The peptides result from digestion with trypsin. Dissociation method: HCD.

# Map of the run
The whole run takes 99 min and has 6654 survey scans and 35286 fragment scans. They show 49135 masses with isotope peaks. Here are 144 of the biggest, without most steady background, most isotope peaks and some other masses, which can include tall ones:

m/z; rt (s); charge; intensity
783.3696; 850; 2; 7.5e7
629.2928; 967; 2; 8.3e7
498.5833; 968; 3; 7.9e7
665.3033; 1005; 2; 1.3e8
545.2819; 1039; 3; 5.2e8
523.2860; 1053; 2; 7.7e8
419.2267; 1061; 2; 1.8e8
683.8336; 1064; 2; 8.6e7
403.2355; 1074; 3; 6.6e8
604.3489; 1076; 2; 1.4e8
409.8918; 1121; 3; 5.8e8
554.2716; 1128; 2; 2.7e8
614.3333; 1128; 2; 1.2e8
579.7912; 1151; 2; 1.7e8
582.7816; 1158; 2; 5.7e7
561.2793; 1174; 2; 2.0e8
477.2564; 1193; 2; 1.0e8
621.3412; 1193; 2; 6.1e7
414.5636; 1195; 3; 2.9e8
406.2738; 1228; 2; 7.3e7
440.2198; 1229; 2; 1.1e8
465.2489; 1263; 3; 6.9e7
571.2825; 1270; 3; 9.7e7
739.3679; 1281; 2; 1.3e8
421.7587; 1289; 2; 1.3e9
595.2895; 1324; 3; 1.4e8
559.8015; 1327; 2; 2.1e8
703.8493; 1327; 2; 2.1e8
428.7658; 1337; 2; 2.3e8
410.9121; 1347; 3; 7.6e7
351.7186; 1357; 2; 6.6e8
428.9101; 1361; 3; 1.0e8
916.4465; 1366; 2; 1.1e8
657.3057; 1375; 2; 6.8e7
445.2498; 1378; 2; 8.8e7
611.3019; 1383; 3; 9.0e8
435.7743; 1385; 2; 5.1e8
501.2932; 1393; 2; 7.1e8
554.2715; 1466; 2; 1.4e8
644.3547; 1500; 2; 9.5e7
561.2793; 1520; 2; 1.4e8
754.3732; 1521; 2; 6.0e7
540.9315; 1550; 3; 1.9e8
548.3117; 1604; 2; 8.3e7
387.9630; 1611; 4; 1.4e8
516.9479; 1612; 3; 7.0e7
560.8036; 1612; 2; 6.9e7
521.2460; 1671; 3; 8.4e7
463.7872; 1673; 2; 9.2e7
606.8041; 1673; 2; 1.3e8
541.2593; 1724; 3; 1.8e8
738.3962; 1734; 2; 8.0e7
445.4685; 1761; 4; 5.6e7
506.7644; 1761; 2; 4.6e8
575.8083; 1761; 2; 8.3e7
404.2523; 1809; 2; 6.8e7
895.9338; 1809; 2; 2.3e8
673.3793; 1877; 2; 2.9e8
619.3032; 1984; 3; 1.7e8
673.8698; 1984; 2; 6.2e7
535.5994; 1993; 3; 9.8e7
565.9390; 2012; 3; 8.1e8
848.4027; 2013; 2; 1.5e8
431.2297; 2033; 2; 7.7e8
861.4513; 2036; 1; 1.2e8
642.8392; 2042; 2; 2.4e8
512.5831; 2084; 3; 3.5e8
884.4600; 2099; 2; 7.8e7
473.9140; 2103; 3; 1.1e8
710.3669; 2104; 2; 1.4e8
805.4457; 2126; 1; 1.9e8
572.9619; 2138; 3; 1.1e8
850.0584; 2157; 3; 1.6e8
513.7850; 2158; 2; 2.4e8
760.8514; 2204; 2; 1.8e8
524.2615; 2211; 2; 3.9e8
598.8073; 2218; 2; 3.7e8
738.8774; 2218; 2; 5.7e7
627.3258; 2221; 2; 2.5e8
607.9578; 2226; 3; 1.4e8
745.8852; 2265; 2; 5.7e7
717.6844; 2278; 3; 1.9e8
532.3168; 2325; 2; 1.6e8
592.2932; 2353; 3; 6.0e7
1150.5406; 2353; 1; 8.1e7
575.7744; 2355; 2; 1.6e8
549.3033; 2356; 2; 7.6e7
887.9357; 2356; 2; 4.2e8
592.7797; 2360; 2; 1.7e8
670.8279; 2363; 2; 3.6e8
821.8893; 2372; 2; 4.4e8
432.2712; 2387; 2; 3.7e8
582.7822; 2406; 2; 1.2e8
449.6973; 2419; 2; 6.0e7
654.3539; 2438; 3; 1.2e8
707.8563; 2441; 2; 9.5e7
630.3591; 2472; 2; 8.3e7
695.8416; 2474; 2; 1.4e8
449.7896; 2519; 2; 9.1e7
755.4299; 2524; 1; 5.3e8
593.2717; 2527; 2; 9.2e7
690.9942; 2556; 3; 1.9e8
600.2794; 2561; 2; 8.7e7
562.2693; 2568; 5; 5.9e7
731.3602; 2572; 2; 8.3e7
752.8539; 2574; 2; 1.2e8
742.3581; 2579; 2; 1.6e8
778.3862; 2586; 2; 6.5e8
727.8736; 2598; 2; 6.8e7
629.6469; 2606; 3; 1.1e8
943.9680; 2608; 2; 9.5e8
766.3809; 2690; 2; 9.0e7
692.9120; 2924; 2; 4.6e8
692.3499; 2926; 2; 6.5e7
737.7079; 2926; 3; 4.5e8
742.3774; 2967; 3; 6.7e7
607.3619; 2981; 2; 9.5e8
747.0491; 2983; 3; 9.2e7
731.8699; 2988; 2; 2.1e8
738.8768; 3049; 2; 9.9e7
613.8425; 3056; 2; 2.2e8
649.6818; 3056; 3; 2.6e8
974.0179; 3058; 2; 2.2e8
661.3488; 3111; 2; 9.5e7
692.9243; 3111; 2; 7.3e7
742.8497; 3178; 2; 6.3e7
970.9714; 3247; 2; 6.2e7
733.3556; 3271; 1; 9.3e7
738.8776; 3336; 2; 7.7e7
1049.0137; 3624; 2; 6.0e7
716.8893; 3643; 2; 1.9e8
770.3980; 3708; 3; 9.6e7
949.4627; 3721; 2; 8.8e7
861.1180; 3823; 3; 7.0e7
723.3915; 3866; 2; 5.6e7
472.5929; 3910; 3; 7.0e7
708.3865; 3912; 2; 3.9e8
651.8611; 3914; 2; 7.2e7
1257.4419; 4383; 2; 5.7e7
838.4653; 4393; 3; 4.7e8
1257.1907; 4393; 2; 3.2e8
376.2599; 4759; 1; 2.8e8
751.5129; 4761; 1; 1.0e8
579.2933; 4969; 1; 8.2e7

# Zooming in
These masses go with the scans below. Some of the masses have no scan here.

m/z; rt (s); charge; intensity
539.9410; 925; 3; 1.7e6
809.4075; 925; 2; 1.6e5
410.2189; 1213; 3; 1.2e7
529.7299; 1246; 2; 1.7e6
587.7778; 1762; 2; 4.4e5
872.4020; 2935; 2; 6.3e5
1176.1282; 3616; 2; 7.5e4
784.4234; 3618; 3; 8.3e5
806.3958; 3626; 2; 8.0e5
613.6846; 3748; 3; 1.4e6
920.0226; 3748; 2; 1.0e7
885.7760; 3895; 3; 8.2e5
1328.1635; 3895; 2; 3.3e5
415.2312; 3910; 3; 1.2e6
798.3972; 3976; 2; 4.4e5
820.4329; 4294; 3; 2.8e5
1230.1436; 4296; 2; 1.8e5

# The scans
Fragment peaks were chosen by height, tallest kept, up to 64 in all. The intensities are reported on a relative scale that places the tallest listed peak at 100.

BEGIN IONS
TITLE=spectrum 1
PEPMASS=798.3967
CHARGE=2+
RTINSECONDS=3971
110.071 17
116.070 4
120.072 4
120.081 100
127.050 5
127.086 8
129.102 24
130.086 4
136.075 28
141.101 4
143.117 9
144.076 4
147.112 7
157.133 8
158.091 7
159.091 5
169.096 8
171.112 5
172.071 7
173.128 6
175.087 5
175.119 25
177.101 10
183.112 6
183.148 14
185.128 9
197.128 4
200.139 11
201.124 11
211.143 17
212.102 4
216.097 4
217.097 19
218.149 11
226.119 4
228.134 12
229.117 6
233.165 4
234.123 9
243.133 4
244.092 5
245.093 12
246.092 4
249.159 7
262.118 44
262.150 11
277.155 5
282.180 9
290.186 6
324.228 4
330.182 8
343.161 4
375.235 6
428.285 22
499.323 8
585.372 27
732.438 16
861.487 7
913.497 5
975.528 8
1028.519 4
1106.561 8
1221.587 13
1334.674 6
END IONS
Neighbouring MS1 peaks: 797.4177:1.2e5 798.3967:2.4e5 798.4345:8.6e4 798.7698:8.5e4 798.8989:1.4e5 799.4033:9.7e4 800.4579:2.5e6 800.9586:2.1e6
Assigned peaks:
120.081,imm(F)
262.118,b2
585.372,y5
175.119,y1
211.143,int PI
732.438,y6
183.148,int PI-CO
1221.587,y10
245.093,b2-NH3
228.134,int NI
201.124,int LS
200.139,int NI-CO
262.150,y2
234.123,a2
1106.561,y9
975.528,y8
158.091,y1-NH3
861.487,y7
1334.674,y11
183.112,int LS-H2O
375.235,y3
173.128,int LS-CO
229.117,int ID
244.092,int NE
324.228,int PIL
343.161,int NID
216.097,int NE-CO
246.092,int MN
Candidates, best first:
- FNIDMNEFPILSR, near certain, 99%

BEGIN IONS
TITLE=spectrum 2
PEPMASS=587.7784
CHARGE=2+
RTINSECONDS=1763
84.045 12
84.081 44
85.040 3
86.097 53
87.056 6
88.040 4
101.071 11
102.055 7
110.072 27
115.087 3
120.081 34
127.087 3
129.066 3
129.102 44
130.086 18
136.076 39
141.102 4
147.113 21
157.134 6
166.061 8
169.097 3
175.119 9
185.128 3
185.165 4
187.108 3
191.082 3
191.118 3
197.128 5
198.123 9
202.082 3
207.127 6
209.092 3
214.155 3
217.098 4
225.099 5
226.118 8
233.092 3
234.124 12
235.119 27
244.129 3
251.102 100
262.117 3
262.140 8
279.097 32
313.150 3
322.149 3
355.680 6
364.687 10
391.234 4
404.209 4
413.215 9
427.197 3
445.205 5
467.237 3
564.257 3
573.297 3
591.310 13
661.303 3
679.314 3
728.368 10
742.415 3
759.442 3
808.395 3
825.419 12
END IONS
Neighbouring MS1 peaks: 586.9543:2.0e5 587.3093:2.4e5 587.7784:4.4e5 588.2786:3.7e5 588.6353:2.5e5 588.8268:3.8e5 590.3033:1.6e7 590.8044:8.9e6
Assigned peaks:
251.102,a2
84.081,imm(K-NH3)
129.102,y1-H2O
136.076,imm(Y)
279.097,b2
110.072,imm(H)
235.119,int PH
147.113,y1
130.086,y1-NH3
591.310,y5
825.419,y7
364.687,y6++
728.368,y6
413.215,y7++
262.140,y2
87.056,imm(N)
355.680,y6-H2O++
445.205,int SNKD
225.099,int HS
88.040,a1
141.102,int AP-CO
404.209,y7-H2O++
573.297,y5-H2O
467.237,int HSNK
202.082,int SN
679.314,int PHSNKD
169.097,int AP
322.149,int PHS
244.129,y2-H2O
808.395,y7-NH3
Candidates, best first:
- DYAPHSNKDK, near certain, 99%

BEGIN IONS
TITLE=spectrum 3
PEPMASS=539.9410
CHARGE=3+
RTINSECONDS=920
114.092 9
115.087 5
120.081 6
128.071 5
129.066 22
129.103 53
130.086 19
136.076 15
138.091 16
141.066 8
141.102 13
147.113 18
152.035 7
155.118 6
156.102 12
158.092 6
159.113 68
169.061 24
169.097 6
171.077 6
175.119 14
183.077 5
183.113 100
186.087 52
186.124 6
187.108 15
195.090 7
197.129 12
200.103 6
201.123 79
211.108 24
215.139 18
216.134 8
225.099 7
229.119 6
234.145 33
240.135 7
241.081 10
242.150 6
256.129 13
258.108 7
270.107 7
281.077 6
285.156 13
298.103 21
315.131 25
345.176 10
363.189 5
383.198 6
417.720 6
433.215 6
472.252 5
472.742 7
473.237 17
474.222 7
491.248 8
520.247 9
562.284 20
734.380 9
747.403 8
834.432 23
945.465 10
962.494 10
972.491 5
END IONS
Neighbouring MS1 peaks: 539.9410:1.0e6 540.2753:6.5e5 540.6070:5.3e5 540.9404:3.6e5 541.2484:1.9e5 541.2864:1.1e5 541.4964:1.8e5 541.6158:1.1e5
Assigned peaks:
201.123,a2
129.103,y1-H2O
234.145,y2
315.131,int GQE
211.108,b2-H2O
834.432,y7
562.284,y5
130.086,y1-NH3
147.113,y1
473.237,y4-H2O
285.156,int VGQ
962.494,y8
945.465,y8-NH3
345.176,y3-H2O
216.134,y2-H2O
747.403,y6
491.248,y4
472.742,y8-H2O++
474.222,y4-NH3
229.119,b2
417.720,y7++
363.189,y3
472.252,int QSK[+57.0215]A
Candidates, best first:
- EVGQEIQSK[+57.0215]AQESK, very likely, 90%

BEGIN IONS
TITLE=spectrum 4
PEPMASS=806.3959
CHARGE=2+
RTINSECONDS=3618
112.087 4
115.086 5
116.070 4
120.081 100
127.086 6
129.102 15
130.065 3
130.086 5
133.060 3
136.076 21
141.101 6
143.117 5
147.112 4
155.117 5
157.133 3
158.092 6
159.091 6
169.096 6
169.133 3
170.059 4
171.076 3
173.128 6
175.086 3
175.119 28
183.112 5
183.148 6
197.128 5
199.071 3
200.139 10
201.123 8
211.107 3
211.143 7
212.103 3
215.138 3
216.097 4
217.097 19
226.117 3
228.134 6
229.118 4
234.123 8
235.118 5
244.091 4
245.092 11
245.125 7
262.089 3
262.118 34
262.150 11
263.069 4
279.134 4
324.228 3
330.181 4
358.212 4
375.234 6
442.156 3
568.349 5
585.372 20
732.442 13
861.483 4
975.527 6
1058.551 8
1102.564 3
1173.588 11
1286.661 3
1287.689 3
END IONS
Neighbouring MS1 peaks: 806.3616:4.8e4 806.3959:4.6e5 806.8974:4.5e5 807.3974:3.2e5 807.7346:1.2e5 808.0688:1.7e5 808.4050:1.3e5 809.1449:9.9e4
Relative to scan 1, the neutral mass is about 16.00 Da heavier. The peaks in common include scan 1's b2, y1, y2, y3, y5, y6, y7 and y8.
Assigned peaks:
120.081,imm(F)
262.118,b2
175.119,y1
585.372,y5
732.442,y6
262.150,y2
1173.588,y10-CH4SO
245.092,b2-NH3
200.139,int NI-CO
234.123,a2
201.123,int LS
245.125,y2-NH3
211.143,int PI
975.527,y8
183.148,int PI-CO
158.092,y1-NH3
173.128,int LS-CO
375.234,y3
228.134,int NI
568.349,y5-NH3
183.112,int LS-H2O
263.069,int DM[+15.9949]
216.097,int NE-CO
861.483,y7
358.212,y3-NH3
112.087,imm(R-NH3)
229.118,int ID
244.091,int NE
324.228,int PIL
Candidates, best first:
- FNIDM[+15.9949]NEFPILSR, near certain, 99%

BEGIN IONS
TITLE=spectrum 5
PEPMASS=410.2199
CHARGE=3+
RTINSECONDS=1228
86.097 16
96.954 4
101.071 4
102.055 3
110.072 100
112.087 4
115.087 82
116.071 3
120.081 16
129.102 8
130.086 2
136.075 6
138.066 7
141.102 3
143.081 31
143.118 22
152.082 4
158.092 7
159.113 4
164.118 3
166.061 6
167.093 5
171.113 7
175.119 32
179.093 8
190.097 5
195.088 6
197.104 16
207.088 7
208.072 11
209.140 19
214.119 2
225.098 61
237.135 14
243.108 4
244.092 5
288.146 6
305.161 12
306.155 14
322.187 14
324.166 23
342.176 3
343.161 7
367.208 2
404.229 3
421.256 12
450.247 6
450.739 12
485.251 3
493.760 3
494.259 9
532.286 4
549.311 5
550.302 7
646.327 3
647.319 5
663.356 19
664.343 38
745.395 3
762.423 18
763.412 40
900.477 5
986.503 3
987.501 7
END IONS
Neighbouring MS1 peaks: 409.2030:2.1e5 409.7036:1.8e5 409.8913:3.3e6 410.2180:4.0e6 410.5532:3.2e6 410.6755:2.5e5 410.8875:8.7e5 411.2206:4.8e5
Assigned peaks:
110.072,imm(H)
115.087,a2
225.098,int SH
763.412,y6
664.343,y5
175.119,y1
143.081,b2
324.166,y5-NH3++
143.118,int AV-CO
209.140,int HV-CO
197.104,int SH-CO
120.081,imm(F)
322.187,y2
237.135,int HV
450.739,y7++
305.161,y2-NH3
421.256,y3
494.259,y8++
343.161,int VN[+0.9840]Q
207.088,int SH-H2O
987.501,y8
158.092,y1-NH3
171.113,int AV
900.477,y7
549.311,y4
647.319,y5-NH3
244.092,int N[+0.9840]Q
112.087,imm(R-NH3)
532.286,y4-NH3
101.071,imm(Q)
485.251,y8-H2O++
404.229,y3-NH3
Candidates, best first:
- AAVSHVN[+0.9840]QVFR, toss-up, 60%
- AAVSHVNQ[+0.9840]VFR, long shot, 35%
These differ only in where the modification sits.

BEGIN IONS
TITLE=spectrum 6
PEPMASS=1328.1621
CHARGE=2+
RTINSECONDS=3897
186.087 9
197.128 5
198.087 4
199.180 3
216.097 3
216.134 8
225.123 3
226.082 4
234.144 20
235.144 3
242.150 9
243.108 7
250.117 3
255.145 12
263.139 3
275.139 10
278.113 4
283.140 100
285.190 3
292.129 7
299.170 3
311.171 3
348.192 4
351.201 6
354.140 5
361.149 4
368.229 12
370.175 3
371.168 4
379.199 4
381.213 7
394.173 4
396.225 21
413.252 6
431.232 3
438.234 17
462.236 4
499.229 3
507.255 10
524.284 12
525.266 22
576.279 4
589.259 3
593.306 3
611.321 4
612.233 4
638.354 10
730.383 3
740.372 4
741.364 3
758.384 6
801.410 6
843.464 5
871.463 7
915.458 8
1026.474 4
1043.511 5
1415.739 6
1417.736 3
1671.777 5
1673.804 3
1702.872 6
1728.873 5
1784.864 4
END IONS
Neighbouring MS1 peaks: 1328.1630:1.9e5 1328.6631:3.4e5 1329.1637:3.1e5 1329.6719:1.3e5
Assigned peaks:
283.140,b3
525.266,y5
396.225,b4
234.144,y2
438.234,y4
368.229,a4
524.284,b5
255.145,a3
507.255,b5-NH3
638.354,y6
242.150,int QL
186.087,int GQ
915.458,y8
216.134,y2-H2O
871.463,b8
292.129,int SGF
243.108,int NQ
381.213,y3
758.384,b7
801.410,y7
1671.777,y15
1043.511,y9
611.321,b6
278.113,int NY
740.372,b7-H2O
379.199,b4-NH3
371.168,int QNQ
1026.474,y9-NH3
348.192,int SFL
198.087,int QS-H2O
1784.864,y16
593.306,b6-H2O
299.170,int GQL
741.364,b7-NH3
216.097,int QS
499.229,int QNQQ
250.117,int NY-CO
Candidates, best first:
- PGQLQSFLLSGNQNQQNYLSGFSK, near certain, 99%

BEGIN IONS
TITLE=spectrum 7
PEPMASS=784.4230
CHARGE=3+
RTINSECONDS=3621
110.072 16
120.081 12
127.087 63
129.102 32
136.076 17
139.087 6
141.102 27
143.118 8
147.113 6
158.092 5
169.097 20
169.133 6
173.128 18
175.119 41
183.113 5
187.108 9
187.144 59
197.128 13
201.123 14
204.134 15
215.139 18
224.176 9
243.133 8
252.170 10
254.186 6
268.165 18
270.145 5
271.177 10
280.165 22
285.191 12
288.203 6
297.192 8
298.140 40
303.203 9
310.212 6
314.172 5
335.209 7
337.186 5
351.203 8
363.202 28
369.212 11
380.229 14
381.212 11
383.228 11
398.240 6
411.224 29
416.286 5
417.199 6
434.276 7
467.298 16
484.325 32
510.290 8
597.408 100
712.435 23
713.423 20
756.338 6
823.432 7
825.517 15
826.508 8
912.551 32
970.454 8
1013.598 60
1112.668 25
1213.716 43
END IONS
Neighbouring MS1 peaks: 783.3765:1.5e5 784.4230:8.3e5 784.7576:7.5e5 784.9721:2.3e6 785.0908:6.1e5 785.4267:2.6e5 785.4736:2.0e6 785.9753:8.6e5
Assigned peaks:
187.144,a2
129.102,y1-H2O
713.423,y7
215.139,b2
110.072,imm(H)
204.134,y2
197.128,b2-H2O
285.191,y3-H2O
369.212,b4-H2O
303.203,y3
187.108,y2-NH3
826.508,y8
823.432,b8
147.113,y1
416.286,y4
Candidates, best first:
- TLTAVHEAM[+15.9949]LEDVVLPAEIVGK, very likely, 90%

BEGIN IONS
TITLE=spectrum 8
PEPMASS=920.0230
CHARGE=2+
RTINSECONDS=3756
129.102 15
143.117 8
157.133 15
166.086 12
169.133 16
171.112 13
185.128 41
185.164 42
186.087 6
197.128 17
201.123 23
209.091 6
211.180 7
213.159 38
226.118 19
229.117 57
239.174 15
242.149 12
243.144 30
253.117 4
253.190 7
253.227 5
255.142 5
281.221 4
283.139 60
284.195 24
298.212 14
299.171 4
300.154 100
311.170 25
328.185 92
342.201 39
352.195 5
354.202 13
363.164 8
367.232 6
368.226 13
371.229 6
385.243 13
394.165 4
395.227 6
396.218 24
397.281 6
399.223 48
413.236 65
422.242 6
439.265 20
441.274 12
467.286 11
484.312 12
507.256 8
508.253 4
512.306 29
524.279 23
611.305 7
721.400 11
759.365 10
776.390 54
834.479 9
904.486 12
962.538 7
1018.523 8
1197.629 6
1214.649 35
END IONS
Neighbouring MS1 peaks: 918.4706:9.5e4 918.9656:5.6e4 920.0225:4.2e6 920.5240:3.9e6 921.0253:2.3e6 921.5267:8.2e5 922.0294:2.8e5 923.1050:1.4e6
Assigned peaks:
300.154,int DLA
328.185,b3
413.236,int LDLA
283.139,int PGQ
776.390,y7
185.164,a2
342.201,int LDL
213.159,b2
1214.649,y11
512.306,b5
311.170,int PVN
524.279,int PGQLQ
439.265,int PVNK
298.212,int LAI
441.274,b4
484.312,a5
904.486,y8
166.086,y1
759.365,y7-NH3
363.164,y3-H2O
1018.523,y9
1197.629,y11-NH3
253.117,y2
299.171,int GQL
Candidates, best first:
- VLDLAIPVNKPGQLQSF, near certain, 99%

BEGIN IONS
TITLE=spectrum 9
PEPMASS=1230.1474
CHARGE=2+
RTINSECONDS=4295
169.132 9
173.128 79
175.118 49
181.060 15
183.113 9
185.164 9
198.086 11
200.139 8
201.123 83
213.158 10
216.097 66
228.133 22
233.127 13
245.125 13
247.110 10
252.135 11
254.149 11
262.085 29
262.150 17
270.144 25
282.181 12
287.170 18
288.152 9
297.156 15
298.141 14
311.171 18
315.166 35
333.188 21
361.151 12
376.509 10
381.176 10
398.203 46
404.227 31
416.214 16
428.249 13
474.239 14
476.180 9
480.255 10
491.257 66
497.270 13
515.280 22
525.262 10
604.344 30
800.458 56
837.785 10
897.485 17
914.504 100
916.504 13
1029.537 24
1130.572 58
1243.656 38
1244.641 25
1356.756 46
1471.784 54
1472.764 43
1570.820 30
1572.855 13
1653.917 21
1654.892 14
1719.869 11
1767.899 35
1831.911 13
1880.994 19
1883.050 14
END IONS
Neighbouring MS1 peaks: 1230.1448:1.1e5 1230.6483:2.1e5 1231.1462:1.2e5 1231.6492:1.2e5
Assigned peaks:
914.504,y9
201.123,b2
173.128,a2
491.257,y5
216.097,int SQ
1130.572,y11
800.458,y8
1471.784,y14
175.118,y1
1356.756,y13
398.203,b4-H2O
1243.656,y12
315.166,int SQV
404.227,y4
1570.820,y15
604.344,y6
262.085,int NM[+15.9949]
270.144,b3-H2O
1029.537,y10
515.280,b5
228.133,int QV
333.188,y3
1880.994,y18-CH4SO
311.171,int NPV
897.485,y9-NH3
262.150,y2
416.214,b4
297.156,int SQV-H2O
474.239,y5-NH3
1831.911,y17
428.249,int LSQV
497.270,b5-H2O
245.125,y2-NH3
361.151,int NM[+15.9949]V
198.086,int SQ-H2O
247.110,int M[+15.9949]V
213.158,int VL
288.152,b3
183.113,b2-H2O
185.164,int VL-CO
476.180,int NM[+15.9949]VD
200.139,int QV-CO
Candidates, best first:
- SLSQVLNM[+15.9949]VDLLTDNPVLSAASR, near certain, 99%

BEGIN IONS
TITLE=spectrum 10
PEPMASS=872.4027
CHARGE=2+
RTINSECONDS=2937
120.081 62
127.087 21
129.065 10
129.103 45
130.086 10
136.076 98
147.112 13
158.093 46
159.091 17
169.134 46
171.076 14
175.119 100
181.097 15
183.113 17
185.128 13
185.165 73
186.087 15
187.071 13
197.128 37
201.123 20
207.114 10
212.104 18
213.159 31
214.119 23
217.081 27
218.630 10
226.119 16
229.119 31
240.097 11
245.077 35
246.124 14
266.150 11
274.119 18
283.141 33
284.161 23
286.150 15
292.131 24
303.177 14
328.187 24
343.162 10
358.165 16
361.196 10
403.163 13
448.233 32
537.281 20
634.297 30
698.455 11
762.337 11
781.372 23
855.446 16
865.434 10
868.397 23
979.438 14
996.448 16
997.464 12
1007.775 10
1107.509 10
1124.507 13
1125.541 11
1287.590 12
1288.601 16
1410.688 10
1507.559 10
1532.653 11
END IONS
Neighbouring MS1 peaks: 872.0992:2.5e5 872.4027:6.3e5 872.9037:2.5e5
Assigned peaks:
175.119,y1
136.076,imm(Y)
185.165,a2
120.081,imm(F)
158.093,y1-NH3
245.077,int DE
448.233,y3
213.159,b2
229.119,int LD
634.297,y5
217.081,int ES
292.131,int YQ
328.187,b3
868.397,y7
781.372,y6
201.123,int LD-CO
274.119,int SW
159.091,imm(W)
1288.601,y10 M+1
996.448,y8
979.438,y8-NH3
246.124,int SW-CO
187.071,int GE
403.163,int ESW
1124.507,y9
1287.590,y10
361.196,y2
Candidates, best first:
- VLDEYQQSFGESWR, near certain, 99%

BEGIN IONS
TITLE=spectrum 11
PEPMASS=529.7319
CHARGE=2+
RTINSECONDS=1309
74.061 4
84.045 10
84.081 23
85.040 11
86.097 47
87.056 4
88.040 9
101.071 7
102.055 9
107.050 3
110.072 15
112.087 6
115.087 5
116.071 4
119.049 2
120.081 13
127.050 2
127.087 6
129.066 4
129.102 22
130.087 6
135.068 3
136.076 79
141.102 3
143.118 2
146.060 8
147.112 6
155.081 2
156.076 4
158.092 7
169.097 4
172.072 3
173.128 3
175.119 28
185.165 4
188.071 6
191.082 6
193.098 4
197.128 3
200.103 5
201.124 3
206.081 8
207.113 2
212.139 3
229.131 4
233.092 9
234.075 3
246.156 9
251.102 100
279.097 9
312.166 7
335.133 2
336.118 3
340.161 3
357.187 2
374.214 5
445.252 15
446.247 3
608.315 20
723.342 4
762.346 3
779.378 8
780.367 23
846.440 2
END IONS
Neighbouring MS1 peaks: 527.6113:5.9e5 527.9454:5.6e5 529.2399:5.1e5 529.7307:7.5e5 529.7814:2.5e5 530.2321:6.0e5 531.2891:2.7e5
Assigned peaks:
251.102,a2
136.076,imm(Y)
175.119,y1
780.367,y7
608.315,y5
445.252,y4
84.045,imm(Q-NH3)
246.156,y2
279.097,b2
88.040,a1
158.092,y1-NH3
101.071,imm(Q)
112.087,imm(R-NH3)
374.214,y3
200.103,int AQ
229.131,y2-NH3
723.342,y6
336.118,b3
357.187,y3-NH3
Candidates, best first:
- DYGN[+0.9840]YAQAR, near certain, 99%

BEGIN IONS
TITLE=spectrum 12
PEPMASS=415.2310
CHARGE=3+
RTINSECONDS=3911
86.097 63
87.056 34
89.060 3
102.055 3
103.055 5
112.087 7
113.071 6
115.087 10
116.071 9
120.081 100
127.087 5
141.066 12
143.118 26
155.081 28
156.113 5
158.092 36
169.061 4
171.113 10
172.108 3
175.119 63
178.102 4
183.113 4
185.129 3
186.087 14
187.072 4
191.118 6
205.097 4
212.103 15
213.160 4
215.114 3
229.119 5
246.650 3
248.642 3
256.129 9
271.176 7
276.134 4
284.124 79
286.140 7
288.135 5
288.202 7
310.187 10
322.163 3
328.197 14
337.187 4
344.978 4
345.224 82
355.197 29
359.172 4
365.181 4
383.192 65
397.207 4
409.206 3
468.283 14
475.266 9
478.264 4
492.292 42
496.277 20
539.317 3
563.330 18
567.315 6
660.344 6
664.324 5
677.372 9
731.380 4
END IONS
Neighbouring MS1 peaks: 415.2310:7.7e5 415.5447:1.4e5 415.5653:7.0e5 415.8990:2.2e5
Assigned peaks:
120.081,imm(F)
345.224,y3
284.124,b3
383.192,b4
86.097,imm(L/I)
175.119,y1
492.292,y4
158.092,y1-NH3
87.056,imm(N)
355.197,a4
155.081,b2
143.118,int GL-CO
496.277,b5
563.330,y5
468.283,a5
186.087,int AN
328.197,y3-NH3
171.113,int GL
256.129,a3
677.372,y6
475.266,y4-NH3
112.087,imm(R-NH3)
286.140,int GEV
271.176,y2-NH3
288.202,y2
660.344,y6-NH3
567.315,b6
127.087,a2
229.119,int EV
664.324,b7-NH3
169.061,int GE-H2O
365.181,b4-H2O
205.097,int FG
187.072,int GE
276.134,int AFG
213.160,int VL
478.264,b5-H2O
731.380,y7-NH3
539.317,a6
185.129,int LA
102.055,imm(E)
246.650,y4++
Candidates, best first:
- PGEVLANAFGLR, near certain, 99%

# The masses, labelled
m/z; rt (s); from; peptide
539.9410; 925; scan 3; EVGQEIQSK[+57.0215]AQESK
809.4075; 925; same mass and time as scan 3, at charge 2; EVGQEIQSK[+57.0215]AQESK
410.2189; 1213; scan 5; AAVSHVN[+0.9840]QVFR (site uncertain)
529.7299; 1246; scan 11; DYGN[+0.9840]YAQAR
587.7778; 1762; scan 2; DYAPHSNKDK
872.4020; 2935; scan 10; VLDEYQQSFGESWR
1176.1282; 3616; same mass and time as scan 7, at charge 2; TLTAVHEAM[+15.9949]LEDVVLPAEIVGK
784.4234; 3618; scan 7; TLTAVHEAM[+15.9949]LEDVVLPAEIVGK
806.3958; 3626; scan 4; FNIDM[+15.9949]NEFPILSR
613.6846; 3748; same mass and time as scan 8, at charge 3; VLDLAIPVNKPGQLQSF
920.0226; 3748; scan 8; VLDLAIPVNKPGQLQSF
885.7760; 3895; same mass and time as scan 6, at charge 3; PGQLQSFLLSGNQNQQNYLSGFSK
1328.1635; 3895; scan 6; PGQLQSFLLSGNQNQQNYLSGFSK
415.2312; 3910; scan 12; PGEVLANAFGLR
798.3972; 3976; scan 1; FNIDMNEFPILSR
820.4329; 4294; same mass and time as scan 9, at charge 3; SLSQVLNM[+15.9949]VDLLTDNPVLSAASR
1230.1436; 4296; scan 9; SLSQVLNM[+15.9949]VDLLTDNPVLSAASR